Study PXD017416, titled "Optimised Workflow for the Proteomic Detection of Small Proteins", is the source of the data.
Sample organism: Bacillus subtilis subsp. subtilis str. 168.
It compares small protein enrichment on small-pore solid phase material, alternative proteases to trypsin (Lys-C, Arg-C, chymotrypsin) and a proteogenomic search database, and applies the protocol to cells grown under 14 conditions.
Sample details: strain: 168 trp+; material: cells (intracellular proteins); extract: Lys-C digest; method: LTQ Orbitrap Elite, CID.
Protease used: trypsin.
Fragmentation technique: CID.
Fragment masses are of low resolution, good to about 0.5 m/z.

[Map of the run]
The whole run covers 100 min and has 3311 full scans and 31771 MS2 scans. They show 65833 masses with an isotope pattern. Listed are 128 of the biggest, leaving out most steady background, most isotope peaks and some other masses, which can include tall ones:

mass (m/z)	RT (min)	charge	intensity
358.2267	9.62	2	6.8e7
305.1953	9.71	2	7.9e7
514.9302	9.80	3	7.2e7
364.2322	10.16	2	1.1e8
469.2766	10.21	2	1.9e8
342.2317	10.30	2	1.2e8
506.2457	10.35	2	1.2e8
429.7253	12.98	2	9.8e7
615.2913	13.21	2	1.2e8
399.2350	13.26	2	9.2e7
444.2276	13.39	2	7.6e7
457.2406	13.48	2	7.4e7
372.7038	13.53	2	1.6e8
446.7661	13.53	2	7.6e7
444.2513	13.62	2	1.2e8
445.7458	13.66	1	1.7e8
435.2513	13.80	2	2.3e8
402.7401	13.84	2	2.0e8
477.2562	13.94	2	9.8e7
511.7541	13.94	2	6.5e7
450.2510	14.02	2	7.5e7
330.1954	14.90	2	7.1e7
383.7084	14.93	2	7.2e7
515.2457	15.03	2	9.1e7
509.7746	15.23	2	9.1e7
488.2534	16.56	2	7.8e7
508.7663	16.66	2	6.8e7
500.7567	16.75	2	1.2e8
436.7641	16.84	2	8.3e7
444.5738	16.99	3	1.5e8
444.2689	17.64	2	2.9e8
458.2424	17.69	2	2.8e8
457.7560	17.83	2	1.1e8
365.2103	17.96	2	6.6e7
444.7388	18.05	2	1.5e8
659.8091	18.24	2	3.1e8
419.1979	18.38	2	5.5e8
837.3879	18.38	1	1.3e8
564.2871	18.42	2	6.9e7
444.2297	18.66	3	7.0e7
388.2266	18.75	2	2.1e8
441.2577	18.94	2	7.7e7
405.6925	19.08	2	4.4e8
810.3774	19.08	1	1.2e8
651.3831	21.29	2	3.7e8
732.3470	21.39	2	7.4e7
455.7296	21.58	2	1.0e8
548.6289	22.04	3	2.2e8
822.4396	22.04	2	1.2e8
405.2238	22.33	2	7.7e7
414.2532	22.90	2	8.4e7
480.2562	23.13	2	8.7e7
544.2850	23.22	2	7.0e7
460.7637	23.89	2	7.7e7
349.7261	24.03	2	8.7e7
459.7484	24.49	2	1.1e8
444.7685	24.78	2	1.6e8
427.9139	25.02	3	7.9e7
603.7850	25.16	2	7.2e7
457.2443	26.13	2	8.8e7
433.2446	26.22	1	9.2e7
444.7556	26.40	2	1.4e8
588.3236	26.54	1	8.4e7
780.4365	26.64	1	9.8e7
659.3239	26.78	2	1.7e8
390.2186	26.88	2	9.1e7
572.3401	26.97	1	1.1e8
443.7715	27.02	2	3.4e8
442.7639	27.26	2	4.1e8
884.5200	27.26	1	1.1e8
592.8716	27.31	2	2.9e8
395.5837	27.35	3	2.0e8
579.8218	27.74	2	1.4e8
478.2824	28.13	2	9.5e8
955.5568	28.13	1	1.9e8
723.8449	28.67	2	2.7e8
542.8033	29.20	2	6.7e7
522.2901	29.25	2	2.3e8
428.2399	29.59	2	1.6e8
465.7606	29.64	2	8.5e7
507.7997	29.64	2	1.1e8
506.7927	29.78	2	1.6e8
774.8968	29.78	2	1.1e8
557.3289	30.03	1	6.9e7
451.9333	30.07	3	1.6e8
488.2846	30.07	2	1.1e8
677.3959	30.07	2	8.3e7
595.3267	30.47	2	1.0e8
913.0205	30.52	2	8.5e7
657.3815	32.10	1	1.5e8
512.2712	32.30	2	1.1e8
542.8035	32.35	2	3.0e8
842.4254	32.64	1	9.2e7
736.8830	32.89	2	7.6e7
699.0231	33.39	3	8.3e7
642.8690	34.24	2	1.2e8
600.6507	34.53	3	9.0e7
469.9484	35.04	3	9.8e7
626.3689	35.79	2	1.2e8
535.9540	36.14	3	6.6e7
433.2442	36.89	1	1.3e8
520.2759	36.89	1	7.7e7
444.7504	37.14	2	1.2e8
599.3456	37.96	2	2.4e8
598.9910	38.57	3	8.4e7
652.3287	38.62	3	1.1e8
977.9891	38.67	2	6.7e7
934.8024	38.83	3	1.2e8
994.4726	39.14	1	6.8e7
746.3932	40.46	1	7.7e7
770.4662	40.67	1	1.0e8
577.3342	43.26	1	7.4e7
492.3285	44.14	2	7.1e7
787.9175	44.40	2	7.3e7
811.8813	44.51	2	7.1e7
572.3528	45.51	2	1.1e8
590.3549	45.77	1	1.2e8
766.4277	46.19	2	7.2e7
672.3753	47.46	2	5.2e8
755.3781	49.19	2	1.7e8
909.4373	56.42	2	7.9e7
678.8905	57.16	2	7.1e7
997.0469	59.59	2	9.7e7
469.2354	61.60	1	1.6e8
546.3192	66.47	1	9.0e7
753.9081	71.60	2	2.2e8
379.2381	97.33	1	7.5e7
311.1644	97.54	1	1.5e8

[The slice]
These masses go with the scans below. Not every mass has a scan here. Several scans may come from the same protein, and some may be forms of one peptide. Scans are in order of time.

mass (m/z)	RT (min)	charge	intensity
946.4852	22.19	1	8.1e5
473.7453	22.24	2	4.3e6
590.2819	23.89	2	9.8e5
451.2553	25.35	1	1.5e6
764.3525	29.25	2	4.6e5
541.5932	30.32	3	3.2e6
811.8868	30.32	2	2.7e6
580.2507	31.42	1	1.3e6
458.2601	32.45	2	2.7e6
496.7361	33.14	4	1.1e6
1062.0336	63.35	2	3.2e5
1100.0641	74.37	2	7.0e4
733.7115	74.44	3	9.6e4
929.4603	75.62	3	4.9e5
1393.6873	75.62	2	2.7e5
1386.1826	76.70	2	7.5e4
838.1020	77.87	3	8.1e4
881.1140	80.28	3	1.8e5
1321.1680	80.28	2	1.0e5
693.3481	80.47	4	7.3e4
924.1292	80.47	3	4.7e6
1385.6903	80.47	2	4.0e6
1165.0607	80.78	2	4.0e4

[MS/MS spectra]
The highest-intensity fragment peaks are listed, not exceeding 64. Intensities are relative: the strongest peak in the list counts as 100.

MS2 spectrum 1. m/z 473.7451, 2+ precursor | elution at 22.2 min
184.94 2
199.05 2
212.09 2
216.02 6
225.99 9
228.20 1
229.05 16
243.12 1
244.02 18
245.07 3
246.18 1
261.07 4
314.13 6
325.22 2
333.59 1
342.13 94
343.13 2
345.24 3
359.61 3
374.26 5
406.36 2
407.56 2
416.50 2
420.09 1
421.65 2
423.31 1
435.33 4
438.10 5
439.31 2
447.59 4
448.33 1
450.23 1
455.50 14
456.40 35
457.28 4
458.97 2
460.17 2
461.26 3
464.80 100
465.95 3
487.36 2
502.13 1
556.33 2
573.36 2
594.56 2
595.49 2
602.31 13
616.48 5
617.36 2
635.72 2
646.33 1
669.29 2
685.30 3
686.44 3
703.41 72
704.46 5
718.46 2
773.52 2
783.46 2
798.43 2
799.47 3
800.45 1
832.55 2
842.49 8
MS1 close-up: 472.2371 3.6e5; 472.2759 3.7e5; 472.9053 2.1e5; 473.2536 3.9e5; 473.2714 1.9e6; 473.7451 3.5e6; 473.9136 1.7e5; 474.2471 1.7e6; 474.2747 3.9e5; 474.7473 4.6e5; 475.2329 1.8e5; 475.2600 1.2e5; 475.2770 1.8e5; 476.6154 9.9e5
Marked peaks: y2 at 261.07 | y3 at 374.26 | y4 at 487.36 | y5 at 602.31 | y6 at 703.41 | b2 at 244.02 | b3 at 345.24 | y6-H2O at 685.30 | b2-H2O at 225.99 | b6-NH3 at 669.29 | a2 at 216.02 | precursor-H2O^2 at 464.80 | y6 13C at 704.46
Peptide call: NETDLLNK
Chance of being right: 0.99

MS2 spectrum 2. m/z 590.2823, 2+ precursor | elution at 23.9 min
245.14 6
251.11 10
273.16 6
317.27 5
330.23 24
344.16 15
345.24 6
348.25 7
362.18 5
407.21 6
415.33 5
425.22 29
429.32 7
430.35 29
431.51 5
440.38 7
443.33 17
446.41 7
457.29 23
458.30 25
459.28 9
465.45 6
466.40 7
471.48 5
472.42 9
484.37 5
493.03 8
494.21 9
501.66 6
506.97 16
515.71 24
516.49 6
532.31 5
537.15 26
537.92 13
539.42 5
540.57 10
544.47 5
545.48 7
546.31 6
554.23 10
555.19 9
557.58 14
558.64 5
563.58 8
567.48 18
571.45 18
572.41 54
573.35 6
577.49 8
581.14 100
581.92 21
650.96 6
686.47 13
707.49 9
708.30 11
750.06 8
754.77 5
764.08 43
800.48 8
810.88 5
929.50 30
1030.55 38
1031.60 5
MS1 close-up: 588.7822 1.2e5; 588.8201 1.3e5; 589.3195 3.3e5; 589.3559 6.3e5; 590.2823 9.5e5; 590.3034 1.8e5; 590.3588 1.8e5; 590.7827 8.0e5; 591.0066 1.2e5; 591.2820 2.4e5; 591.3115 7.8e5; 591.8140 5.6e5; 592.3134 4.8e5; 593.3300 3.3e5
Marked peaks: y2 at 251.11 | y4 at 494.21 | y6 at 708.30 | b4 at 472.42 | b6 at 686.47 | b7 at 800.48 | b8 at 929.50 | b9 at 1030.55 | y3-H2O at 362.18 | precursor-H2O^2 at 581.14 | b9 13C at 1031.60
Peptide call: KVDEITNETM
Chance of being right: 0.95

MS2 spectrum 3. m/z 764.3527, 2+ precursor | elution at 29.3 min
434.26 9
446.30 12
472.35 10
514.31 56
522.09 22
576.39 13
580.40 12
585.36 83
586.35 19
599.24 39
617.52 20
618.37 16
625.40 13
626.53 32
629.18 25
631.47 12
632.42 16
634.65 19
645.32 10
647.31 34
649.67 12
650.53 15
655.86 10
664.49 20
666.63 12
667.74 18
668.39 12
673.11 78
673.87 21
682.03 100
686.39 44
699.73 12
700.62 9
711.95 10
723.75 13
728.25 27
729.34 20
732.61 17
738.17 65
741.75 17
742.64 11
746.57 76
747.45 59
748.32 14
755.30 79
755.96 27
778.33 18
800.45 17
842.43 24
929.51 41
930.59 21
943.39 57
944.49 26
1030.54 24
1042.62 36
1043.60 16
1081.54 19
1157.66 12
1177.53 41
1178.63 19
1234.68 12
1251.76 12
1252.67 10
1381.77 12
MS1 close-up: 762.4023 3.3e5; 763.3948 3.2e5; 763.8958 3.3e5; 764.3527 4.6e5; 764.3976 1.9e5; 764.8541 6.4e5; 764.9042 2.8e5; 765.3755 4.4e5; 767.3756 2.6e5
Against scan 2, this peptide measures about 348.14 Da heavier. Shared peaks include scan 2's b4, b6, b7, b8 and b9. Moved by the same mass: that scan's y2 to 599.24 (y5 here), y4 to 842.43 (y7 here).
Marked peaks: y5 at 599.24 | y6 at 728.25 | y7 at 842.43 | y8 at 943.39 | b4 at 472.35 | b5 at 585.36 | b6 at 686.39 | b7 at 800.45 | b8 at 929.51 | b9 at 1030.54 | b10 at 1177.53 | b11 at 1234.68 | b12^2 at 682.03 | b6-H2O at 668.39 | precursor-H2O^2 at 755.30 | b5 13C at 586.35 | b8 13C at 930.59 | y8 13C at 944.49 | b10 13C at 1178.63
Peptide call: KVDEITNETM[Oxidation]GQF
Chance of being right: 0.99

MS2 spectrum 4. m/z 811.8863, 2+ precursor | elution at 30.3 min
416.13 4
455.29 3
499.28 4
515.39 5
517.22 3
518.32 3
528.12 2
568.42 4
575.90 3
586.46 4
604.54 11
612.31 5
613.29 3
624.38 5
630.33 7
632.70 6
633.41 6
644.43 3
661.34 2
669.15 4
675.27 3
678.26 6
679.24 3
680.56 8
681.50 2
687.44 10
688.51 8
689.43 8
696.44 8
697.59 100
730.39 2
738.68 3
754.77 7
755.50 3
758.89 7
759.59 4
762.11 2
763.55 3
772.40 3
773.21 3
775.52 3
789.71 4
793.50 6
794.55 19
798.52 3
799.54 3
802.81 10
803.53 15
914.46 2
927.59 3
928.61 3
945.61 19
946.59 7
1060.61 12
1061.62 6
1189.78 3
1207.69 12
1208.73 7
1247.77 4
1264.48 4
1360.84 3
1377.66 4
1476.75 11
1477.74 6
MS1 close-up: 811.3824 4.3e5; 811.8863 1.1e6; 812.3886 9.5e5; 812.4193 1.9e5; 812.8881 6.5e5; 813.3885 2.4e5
Marked peaks: y4 at 515.39 | y5 at 586.46 | y6 at 687.44 | y8 at 945.61 | y9 at 1060.61 | y10 at 1207.69 | y10^2 at 604.54 | y12^2 at 697.59 | b4 at 416.13 | b6 at 678.26 | b11 at 1264.48 | b12 at 1377.66 | b13 at 1476.75 | y5-H2O at 568.42 | y7-H2O at 798.52 | y8-H2O at 927.59 | y8-NH3 at 928.61 | b6-NH3 at 661.34 | precursor-H2O^2 at 802.81 | b6 13C at 679.24 | y8 13C at 946.59 | y9 13C at 1061.62 | y10 13C at 1208.73 | b13 13C at 1477.74
Peptide call: NDGEFDEETARLVK
Chance of being right: 0.99

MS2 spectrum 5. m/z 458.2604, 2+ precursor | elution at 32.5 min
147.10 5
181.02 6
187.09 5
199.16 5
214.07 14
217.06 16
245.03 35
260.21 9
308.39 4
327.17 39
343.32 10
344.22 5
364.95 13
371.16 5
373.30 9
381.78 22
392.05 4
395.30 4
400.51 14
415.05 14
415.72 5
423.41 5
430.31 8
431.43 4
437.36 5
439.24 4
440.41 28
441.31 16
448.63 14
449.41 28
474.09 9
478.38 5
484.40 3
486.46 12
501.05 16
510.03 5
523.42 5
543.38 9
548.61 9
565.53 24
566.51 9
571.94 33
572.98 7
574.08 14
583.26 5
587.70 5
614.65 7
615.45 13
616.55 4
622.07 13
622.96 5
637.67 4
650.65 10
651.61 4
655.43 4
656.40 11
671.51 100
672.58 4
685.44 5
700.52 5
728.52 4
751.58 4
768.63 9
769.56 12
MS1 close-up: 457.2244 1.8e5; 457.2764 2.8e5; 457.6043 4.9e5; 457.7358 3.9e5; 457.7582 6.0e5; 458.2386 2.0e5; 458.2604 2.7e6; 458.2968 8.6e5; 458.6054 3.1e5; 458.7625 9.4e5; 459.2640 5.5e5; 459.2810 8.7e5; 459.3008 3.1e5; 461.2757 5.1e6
Marked peaks: y1 at 147.10 | y2 at 260.21 | y3 at 373.30 | y4 at 486.46 | y6 at 671.51 | b2 at 245.03 | b4 at 430.31 | b5 at 543.38 | b6 at 656.40 | b7 at 769.56 | a2 at 217.06 | precursor-H2O^2 at 449.41 | y6 13C at 672.58
Peptide call: DEGQLLLK
Chance of being right: 0.98

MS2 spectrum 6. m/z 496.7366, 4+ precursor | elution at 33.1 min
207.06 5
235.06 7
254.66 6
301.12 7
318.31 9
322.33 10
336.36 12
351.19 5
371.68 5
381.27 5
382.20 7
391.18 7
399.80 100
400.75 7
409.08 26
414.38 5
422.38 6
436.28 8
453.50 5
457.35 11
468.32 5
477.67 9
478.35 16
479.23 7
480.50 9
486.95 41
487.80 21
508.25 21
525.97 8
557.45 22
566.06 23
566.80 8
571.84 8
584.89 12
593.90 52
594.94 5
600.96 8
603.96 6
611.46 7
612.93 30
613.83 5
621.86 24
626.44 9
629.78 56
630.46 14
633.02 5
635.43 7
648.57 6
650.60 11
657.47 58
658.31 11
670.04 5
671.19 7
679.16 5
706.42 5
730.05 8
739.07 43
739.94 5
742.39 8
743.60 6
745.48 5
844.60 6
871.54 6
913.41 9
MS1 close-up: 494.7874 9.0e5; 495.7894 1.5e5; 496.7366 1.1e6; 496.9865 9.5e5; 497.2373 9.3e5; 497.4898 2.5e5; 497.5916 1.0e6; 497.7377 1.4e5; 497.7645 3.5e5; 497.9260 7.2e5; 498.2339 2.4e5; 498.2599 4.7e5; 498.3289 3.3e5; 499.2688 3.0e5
Marked peaks: y3 at 351.19 | y5 at 635.43 | y5^2 at 318.31 | y6^2 at 399.80 | y7 at 913.41 | y7^2 at 457.35 | y9^2 at 557.45 | y10^2 at 621.86 | y11^2 at 657.47 | y12^2 at 739.07 | y14^3 at 571.84 | y16^3 at 629.78 | b4 at 409.08 | b5 at 508.25 | b6 at 671.19 | b6^2 at 336.36 | b7 at 742.39 | b8 at 871.54 | b8^2 at 436.28 | b9^2 at 486.95 | b11^2 at 593.90 | y12-H2O^2 at 730.05 | b4-H2O at 391.18 | b9-H2O^2 at 477.67 | b11-H2O^2 at 584.89
Peptide call: PSSHVYAETVDYHFFGK
Chance of being right: 0.99

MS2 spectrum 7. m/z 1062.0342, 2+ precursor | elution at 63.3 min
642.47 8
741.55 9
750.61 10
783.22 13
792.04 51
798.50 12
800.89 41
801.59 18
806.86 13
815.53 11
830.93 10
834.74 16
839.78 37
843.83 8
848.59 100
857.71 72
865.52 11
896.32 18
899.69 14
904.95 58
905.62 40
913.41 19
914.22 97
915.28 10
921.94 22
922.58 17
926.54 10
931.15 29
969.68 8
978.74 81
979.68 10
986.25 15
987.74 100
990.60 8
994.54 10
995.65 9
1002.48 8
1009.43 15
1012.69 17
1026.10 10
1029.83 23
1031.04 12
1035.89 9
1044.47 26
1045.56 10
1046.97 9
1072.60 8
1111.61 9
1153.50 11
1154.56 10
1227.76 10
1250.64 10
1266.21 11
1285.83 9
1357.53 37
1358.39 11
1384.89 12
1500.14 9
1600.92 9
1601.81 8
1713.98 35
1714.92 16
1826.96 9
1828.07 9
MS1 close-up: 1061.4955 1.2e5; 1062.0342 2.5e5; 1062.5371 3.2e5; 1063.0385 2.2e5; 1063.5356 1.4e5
Marked peaks: y9 at 1111.61 | b6 at 642.47 | b8 at 899.69 | b9 at 1012.69 | b12 at 1384.89 | b13^2 at 750.61 | b14 at 1600.92 | b14^2 at 800.89 | b15 at 1713.98 | b15^2 at 857.71 | b16 at 1826.96 | b16^2 at 914.22 | b17^2 at 987.74 | b9-H2O at 994.54 | y12^2 or b13-H2O^2 at 741.55 | b14 13C at 1601.81 | b15 13C at 1714.92 | b16 13C at 1828.07
Peptide call: TINEAIQELKDEDTLLFM
Chance of being right: 0.98

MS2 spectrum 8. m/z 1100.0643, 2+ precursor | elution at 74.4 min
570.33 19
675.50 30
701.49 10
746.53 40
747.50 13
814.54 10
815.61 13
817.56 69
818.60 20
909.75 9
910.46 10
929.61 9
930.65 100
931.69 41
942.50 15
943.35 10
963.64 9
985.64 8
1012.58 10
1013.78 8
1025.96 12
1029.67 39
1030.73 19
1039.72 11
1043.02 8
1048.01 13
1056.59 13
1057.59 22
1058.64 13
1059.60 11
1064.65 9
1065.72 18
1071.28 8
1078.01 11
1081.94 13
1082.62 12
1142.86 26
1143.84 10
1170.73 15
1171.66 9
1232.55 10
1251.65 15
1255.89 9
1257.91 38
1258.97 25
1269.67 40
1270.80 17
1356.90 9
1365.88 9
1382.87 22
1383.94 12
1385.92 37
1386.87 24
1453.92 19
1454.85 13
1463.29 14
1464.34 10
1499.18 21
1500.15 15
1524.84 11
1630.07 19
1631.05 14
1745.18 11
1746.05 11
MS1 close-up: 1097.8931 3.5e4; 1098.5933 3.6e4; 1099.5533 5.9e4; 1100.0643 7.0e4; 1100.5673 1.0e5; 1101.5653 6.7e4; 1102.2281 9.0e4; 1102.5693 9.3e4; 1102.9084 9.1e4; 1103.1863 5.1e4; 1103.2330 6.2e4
Marked peaks: y6 at 675.50 | y7 at 746.53 | y8 at 817.56 | y9 at 930.65 | y10 at 1029.67 | y11 at 1142.86 | y12 at 1257.91 | y13 at 1385.92 | y14 at 1499.18 | y15 at 1630.07 | y15^2 at 815.61 | y16 at 1745.18 | y17^2 at 929.61 | b5 at 570.33 | b6 at 701.49 | b7 at 814.54 | b8 at 942.50 | b9 at 1057.59 | b10 at 1170.73 | b11 at 1269.67 | b12 at 1382.87 | b13 at 1453.92 | b14 at 1524.84 | b9-H2O at 1039.72 | b11-H2O at 1251.65 | b12-NH3 at 1365.88 | y7 13C at 747.50 | y8 13C at 818.60 | y9 13C at 931.69 | b8 13C at 943.35 | y10 13C at 1030.73 | b9 13C at 1058.64 | y11 13C at 1143.84 | b10 13C at 1171.66 | y12 13C at 1258.97 | b11 13C at 1270.80 | b12 13C at 1383.94 | y13 13C at 1386.87 | b13 13C at 1454.85 | y14 13C at 1500.15 | y15 13C at 1631.05 | y16 13C at 1746.05
Peptide call: PEDIDMLQDLVLAATNEALK
Chance of being right: 0.99

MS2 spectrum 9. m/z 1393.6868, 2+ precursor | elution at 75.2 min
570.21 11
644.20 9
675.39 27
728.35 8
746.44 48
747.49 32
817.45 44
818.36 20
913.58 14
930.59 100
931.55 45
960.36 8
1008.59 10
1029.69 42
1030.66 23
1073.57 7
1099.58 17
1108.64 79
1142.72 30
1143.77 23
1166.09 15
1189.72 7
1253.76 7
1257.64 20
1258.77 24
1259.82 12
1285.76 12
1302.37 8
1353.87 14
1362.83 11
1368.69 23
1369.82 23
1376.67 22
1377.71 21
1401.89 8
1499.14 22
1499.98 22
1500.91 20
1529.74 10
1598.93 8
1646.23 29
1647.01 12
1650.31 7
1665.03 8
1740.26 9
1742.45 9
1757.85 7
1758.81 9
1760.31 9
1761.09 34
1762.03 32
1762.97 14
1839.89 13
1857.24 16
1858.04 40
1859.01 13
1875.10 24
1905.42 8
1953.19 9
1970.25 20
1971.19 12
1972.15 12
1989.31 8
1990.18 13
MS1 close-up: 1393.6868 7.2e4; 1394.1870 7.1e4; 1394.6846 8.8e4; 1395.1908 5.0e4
Relative to scan 8, this peptide measures about 587.24 Da heavier. Recurring here: that scan's y6, y7, y8, y9, y10, y11 and y12. Shifted by that mass: scan 8's b8 to 1529.74 (b13 here), b10 to 1757.85 (b15 here).
Marked peaks: y6 at 675.39 | y7 at 746.44 | y8 at 817.45 | y9 at 930.59 | y10 at 1029.69 | y11 at 1142.72 | y12 at 1257.64 | y16 at 1761.09 | b13 at 1529.74 | b15 at 1757.85 | y7-H2O at 728.35 | y13-NH3 at 1368.69 | b9-H2O at 1008.59 | b16-NH3 at 1839.89 | y9-NH3 or b8 at 913.58 | y8 13C at 818.36 | y9 13C at 931.55 | y10 13C at 1030.66 | y11 13C at 1143.77 | y13-NH3 13C at 1369.82 | b15 13C at 1758.81 | y16 13C at 1762.03
Peptide call: EEVVDPEDIDM[Oxidation]LQDLVLAATNEALK
Chance of being right: 0.99

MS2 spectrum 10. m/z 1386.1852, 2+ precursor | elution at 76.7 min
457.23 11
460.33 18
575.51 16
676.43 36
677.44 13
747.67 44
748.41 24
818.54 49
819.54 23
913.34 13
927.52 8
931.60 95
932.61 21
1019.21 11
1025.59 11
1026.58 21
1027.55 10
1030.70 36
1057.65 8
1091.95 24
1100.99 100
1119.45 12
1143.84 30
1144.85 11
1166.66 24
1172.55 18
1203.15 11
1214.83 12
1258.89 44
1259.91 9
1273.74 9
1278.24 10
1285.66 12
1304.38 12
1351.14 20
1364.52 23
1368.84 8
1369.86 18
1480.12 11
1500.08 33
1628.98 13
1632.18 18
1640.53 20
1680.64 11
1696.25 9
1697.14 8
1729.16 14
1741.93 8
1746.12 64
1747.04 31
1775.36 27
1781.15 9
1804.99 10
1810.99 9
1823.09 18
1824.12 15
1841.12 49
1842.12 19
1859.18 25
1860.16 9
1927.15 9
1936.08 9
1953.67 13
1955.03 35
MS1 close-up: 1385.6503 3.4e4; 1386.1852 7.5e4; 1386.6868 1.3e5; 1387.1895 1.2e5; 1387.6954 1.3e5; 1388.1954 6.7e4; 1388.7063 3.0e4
Marked peaks: y4 at 460.33 | y5 at 575.51 | y6 at 676.43 | y7 at 747.67 | y8 at 818.54 | y9 at 931.60 | y10 at 1030.70 | y11 at 1143.84 | y12 at 1258.89 | y14 at 1500.08 | y16 at 1746.12 | y17 at 1859.18 | y20^2 at 1100.99 | b4 at 457.23 | b8 at 913.34 | b9 at 1026.58 | b14 at 1628.98 | b15 at 1741.93 | b16 at 1841.12 | y13-NH3 at 1369.86 | b16-H2O at 1823.09 | b17-H2O at 1936.08 | y6 13C at 677.44 | y8 13C at 819.54 | y9 13C at 932.61 | b9 13C at 1027.55 | y11 13C at 1144.85 | y12 13C at 1259.91 | y16 13C at 1747.04 | b16-H2O 13C at 1824.12 | b16 13C at 1842.12 | y17 13C at 1860.16
Peptide call: EEVVDPEDIDMLQDLVLAATN[Deamidated]EALK
Chance of being right: 0.95

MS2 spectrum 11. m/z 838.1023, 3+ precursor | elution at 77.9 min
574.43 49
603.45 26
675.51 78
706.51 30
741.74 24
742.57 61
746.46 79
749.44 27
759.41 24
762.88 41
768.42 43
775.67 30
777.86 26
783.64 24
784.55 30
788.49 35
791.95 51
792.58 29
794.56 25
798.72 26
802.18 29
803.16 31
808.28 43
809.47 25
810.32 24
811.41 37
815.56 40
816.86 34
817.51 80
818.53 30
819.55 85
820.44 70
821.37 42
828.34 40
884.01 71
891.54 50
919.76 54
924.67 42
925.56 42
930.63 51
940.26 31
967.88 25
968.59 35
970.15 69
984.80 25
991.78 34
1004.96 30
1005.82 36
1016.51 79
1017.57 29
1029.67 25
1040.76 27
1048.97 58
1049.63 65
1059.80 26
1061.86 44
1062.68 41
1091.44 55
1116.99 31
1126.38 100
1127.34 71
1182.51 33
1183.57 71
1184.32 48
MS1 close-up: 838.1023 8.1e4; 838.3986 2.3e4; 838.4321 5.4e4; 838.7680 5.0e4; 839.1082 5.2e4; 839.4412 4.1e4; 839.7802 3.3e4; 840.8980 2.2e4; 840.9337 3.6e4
Relative to scan 8, this peptide measures about 313.17 Da heavier. The peaks in common include scan 8's y6, y7, y8, y9, y10 and y15^2.
Marked peaks: y5 at 574.43 | y6 at 675.51 | y7 at 746.46 | y8 at 817.51 | y9 at 930.63 | y10 at 1029.67 | y15^2 at 815.56 | b7 at 768.42 | b13^2 at 742.57 | b14^2 at 791.95 | b16^2 at 884.01 | b17^2 at 919.76 | b18^2 at 970.15 | b22^2 at 1183.57 | y8 13C at 818.53
Peptide call: VVDPEDIDMLQDLVLAATNEALK
Chance of being right: 0.90

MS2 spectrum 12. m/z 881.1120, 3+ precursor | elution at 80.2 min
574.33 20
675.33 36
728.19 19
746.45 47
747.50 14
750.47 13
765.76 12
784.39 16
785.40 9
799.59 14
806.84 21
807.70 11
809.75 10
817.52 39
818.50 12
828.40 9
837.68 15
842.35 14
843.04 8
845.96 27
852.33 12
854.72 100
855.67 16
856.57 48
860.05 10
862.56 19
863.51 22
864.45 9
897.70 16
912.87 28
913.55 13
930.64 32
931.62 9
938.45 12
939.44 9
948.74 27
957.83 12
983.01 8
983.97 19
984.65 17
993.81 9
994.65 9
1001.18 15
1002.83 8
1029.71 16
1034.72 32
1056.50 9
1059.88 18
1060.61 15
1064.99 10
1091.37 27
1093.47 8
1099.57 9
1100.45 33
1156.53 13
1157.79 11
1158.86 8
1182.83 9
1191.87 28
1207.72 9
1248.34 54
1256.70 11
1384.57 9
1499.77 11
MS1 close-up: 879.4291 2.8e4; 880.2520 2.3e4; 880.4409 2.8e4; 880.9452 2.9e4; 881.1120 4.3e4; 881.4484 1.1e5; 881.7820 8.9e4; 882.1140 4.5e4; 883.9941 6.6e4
Against scan 11, the neutral mass is about 129.03 Da heavier. Shared peaks include scan 11's y5, y6, y7, y8, y9 and y10. Moved by the same mass, divided by the ion's charge: that scan's b14^2 to 856.57 (b15^2 here), b16^2 to 948.74 (b17^2 here), b17^2 to 983.97 (b18^2 here), b18^2 to 1034.72 (b19^2 here), b22^2 to 1248.34 (b23^2 here).
Marked peaks: y5 at 574.33 | y6 at 675.33 | y7 at 746.45 | y8 at 817.52 | y9 at 930.64 | y10 at 1029.71 | y20^2 at 1100.45 | y21^2 at 1157.79 | b7 at 784.39 | b12 at 1384.57 | b13 at 1499.77 | b15^2 at 856.57 | b17^2 at 948.74 | b18^2 at 983.97 | b19^2 at 1034.72 | b22^2 at 1191.87 | b23^2 at 1248.34 | b22-H2O^2 at 1182.83 | b11 or y23^2 at 1256.70 | y7 13C at 747.50 | b7 13C at 785.40 | y8 13C at 818.50 | y9 13C at 931.62
Peptide call: EVVDPEDIDMLQDLVLAATNEALK
Chance of being right: 0.99

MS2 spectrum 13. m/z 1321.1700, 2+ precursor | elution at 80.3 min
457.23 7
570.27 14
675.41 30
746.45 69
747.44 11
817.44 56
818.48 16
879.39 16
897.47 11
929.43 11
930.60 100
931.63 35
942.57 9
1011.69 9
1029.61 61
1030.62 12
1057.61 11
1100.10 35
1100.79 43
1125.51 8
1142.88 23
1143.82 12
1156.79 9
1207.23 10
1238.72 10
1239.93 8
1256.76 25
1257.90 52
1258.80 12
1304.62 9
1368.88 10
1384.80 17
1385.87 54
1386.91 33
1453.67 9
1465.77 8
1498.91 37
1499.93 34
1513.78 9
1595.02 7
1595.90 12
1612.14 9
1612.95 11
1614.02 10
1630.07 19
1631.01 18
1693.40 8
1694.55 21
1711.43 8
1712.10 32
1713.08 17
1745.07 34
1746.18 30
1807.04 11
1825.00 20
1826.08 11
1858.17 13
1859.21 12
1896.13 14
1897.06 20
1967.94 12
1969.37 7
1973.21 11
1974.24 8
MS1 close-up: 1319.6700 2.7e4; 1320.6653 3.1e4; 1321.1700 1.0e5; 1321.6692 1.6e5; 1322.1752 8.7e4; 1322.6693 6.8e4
The same neutral mass as scan 12, at another charge and at about the same time. The peaks in common include that scan's b12, y6, y7, y8, y9, y10 and y20^2.
Marked peaks: y6 at 675.41 | y7 at 746.45 | y8 at 817.44 | y9 at 930.60 | y10 at 1029.61 | y11 at 1142.88 | y12 at 1257.90 | y13 at 1385.87 | y14 at 1498.91 | y15 at 1630.07 | y16 at 1745.07 | y17 at 1858.17 | y18 at 1973.21 | y20^2 at 1100.10 | y22^2 at 1207.23 | b8 at 897.47 | b11 at 1256.76 | b12 at 1384.80 | b14 at 1612.95 | b15 at 1712.10 | b16 at 1825.00 | b17 at 1896.13 | y10-H2O at 1011.69 | y13-NH3 at 1368.88 | b8-H2O at 879.39 | b10-H2O at 1125.51 | b11-H2O at 1238.72 | b14-H2O at 1595.02 | b14-NH3 at 1595.90 | b16-H2O at 1807.04 | y7 13C at 747.44 | y8 13C at 818.48 | y9 13C at 931.63 | y10 13C at 1030.62 | y11 13C at 1143.82 | y12 13C at 1258.80 | y13 13C at 1386.91 | y14 13C at 1499.93 | b14 13C at 1614.02 | y15 13C at 1631.01 | b15 13C at 1713.08 | y16 13C at 1746.18 | b16 13C at 1826.08 | y17 13C at 1859.21 | y18 13C at 1974.24
Peptide call: EVVDPEDIDMLQDLVLAATNEALK
Chance of being right: 0.99

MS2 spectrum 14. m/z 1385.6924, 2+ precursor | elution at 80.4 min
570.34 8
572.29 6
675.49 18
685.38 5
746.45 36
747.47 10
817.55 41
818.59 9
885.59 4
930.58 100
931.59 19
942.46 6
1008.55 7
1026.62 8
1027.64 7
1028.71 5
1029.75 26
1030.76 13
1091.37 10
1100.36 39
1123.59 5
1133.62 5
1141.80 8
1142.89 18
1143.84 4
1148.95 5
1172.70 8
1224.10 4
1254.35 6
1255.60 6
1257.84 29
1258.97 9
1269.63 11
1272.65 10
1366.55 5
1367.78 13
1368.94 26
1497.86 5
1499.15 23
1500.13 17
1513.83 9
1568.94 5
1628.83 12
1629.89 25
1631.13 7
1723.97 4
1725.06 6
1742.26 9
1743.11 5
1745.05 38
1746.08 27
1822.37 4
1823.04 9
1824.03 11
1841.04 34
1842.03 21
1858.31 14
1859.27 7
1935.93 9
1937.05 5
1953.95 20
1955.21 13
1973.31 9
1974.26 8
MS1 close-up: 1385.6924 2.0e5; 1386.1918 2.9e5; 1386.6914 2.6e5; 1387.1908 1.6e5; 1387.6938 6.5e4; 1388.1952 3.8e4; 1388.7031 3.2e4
Relative to scan 10, the neutral mass is about 0.99 Da lighter. The peaks in common include that scan's b9, b14 and b16.
Marked peaks: y6 at 675.49 | y7 at 746.45 | y8 at 817.55 | y9 at 930.58 | y10 at 1029.75 | y11 at 1142.89 | y12 at 1257.84 | y14 at 1499.15 | y15 at 1629.89 | y16 at 1745.05 | y17 at 1858.31 | y18 at 1973.31 | y20^2 at 1100.36 | b5 at 572.29 | b9 at 1026.62 | b10 at 1141.80 | b11 at 1272.65 | b13 at 1513.83 | b14 at 1628.83 | b16 at 1841.04 | b17 at 1953.95 | y13-NH3 at 1368.94 | y18-H2O at 1955.21 | y20-H2O^2 at 1091.37 | b9-H2O at 1008.55 | b10-H2O at 1123.59 | b11-NH3 at 1255.60 | b15-H2O at 1723.97 | b15-NH3 at 1725.06 | b16-H2O at 1823.04 | b17-H2O at 1935.93 | a8 at 885.59 | b12-H2O or y13-H2O at 1367.78 | y7 13C at 747.47 | y8 13C at 818.59 | y9 13C at 931.59 | y10 13C at 1030.76 | y11 13C at 1143.84 | y12 13C at 1258.97 | y14 13C at 1500.13 | y16 13C at 1746.08 | b16 13C at 1842.03 | y17 13C at 1859.27 | y18 13C at 1974.26
Peptide call: EEVVDPEDIDMLQDLVLAATNEALK
Chance of being right: 0.99

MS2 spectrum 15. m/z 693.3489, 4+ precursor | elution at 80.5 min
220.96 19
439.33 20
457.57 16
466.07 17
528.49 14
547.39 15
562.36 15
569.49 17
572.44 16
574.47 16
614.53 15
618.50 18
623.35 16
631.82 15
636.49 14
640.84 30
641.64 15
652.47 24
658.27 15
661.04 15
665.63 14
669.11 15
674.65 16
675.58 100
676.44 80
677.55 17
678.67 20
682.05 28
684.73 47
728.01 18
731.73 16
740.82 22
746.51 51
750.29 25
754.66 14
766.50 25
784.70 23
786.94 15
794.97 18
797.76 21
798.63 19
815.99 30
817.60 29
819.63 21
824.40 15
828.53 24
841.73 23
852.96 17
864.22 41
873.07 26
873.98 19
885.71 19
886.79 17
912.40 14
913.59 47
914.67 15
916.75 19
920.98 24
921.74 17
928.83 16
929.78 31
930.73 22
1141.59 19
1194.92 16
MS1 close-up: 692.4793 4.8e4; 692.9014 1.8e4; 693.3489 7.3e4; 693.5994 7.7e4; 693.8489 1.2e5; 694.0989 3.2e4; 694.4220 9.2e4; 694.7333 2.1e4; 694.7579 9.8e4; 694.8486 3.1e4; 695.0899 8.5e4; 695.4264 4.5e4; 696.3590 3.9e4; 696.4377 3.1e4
Same neutral mass as scan 14, at another charge and at about the same time. Shared peaks include that scan's b5, b10, y6, y7, y8 and y9.
Marked peaks: y5 at 574.47 | y6 at 675.58 | y7 at 746.51 | y8 at 817.60 | y9 at 930.73 | y9^2 at 466.07 | y14^2 at 750.29 | y16^2 at 873.07 | y17^2 at 929.78 | b5 at 572.44 | b8 at 913.59 | b10 at 1141.59 | y16-H2O^2 at 864.22 | b12-H2O^2 or y13-H2O^2 at 684.73 | b8 13C at 914.67
Peptide call: EEVVDPEDIDMLQDLVLAATNEALK
Chance of being right: 0.99

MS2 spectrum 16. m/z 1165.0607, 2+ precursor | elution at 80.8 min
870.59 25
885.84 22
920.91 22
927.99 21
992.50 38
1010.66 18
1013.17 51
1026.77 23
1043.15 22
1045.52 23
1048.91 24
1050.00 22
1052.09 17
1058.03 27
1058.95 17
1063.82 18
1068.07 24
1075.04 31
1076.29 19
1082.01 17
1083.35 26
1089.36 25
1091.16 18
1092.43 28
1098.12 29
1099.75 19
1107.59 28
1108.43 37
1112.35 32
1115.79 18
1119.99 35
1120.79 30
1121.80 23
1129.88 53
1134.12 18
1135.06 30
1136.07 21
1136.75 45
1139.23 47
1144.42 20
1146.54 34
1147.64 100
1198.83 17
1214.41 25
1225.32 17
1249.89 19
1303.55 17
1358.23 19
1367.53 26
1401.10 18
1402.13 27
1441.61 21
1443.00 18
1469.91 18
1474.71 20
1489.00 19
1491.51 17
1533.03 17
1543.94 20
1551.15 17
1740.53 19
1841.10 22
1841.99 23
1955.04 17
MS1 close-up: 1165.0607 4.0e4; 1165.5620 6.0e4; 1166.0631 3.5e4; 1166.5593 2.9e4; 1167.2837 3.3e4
Marked peaks: y12 at 1303.55 | b12-H2O at 1367.53
Peptide call: EEVVDPEDIDMLQDLVLAATN
Chance of being right: 0.30

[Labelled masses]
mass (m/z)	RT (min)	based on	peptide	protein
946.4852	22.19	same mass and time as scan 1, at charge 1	NETDLLNK	immR
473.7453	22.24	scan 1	NETDLLNK	immR
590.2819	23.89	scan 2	KVDEITNETM	yaaK
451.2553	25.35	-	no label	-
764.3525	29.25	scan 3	KVDEITNETM[Oxidation]GQF	yaaK
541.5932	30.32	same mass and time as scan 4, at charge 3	NDGEFDEETARLVK	immR
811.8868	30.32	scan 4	NDGEFDEETARLVK	immR
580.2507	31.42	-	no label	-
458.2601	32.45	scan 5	DEGQLLLK	lytA
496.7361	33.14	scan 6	PSSHVYAETVDYHFFGK	glpK
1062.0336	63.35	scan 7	TINEAIQELKDEDTLLFM	immR
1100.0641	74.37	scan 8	PEDIDMLQDLVLAATNEALK	yaaK
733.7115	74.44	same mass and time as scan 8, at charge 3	PEDIDMLQDLVLAATNEALK	yaaK
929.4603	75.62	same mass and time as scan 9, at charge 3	EEVVDPEDIDM[Oxidation]LQDLVLAATNEALK	yaaK
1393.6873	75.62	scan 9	EEVVDPEDIDM[Oxidation]LQDLVLAATNEALK	yaaK
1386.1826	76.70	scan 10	EEVVDPEDIDMLQDLVLAATN[Deamidated]EALK	yaaK
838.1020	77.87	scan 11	VVDPEDIDMLQDLVLAATNEALK	yaaK
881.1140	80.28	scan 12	EVVDPEDIDMLQDLVLAATNEALK	yaaK
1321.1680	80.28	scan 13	EVVDPEDIDMLQDLVLAATNEALK	yaaK
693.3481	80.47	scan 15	EEVVDPEDIDMLQDLVLAATNEALK	yaaK
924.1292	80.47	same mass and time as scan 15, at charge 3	EEVVDPEDIDMLQDLVLAATNEALK	yaaK
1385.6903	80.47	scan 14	EEVVDPEDIDMLQDLVLAATNEALK	yaaK
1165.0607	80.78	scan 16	EEVVDPEDIDMLQDLVLAATN (only a guess)	yaaK, if the peptide is right

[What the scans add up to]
- Scans 1, 4 and 7: 3 peptides of HTH-type transcriptional regulator ImmR (immR, P96631). These scans cover residues 71-110 of its 127 residues.
- Scans 2, 3, 8, 9, 10, 11, 12, 13, 14 and 15: 6 peptides of Nucleoid-associated protein YaaK (yaaK, P24281). These scans cover residues 60-97 of its 107 residues. Scan 16 may belong here too.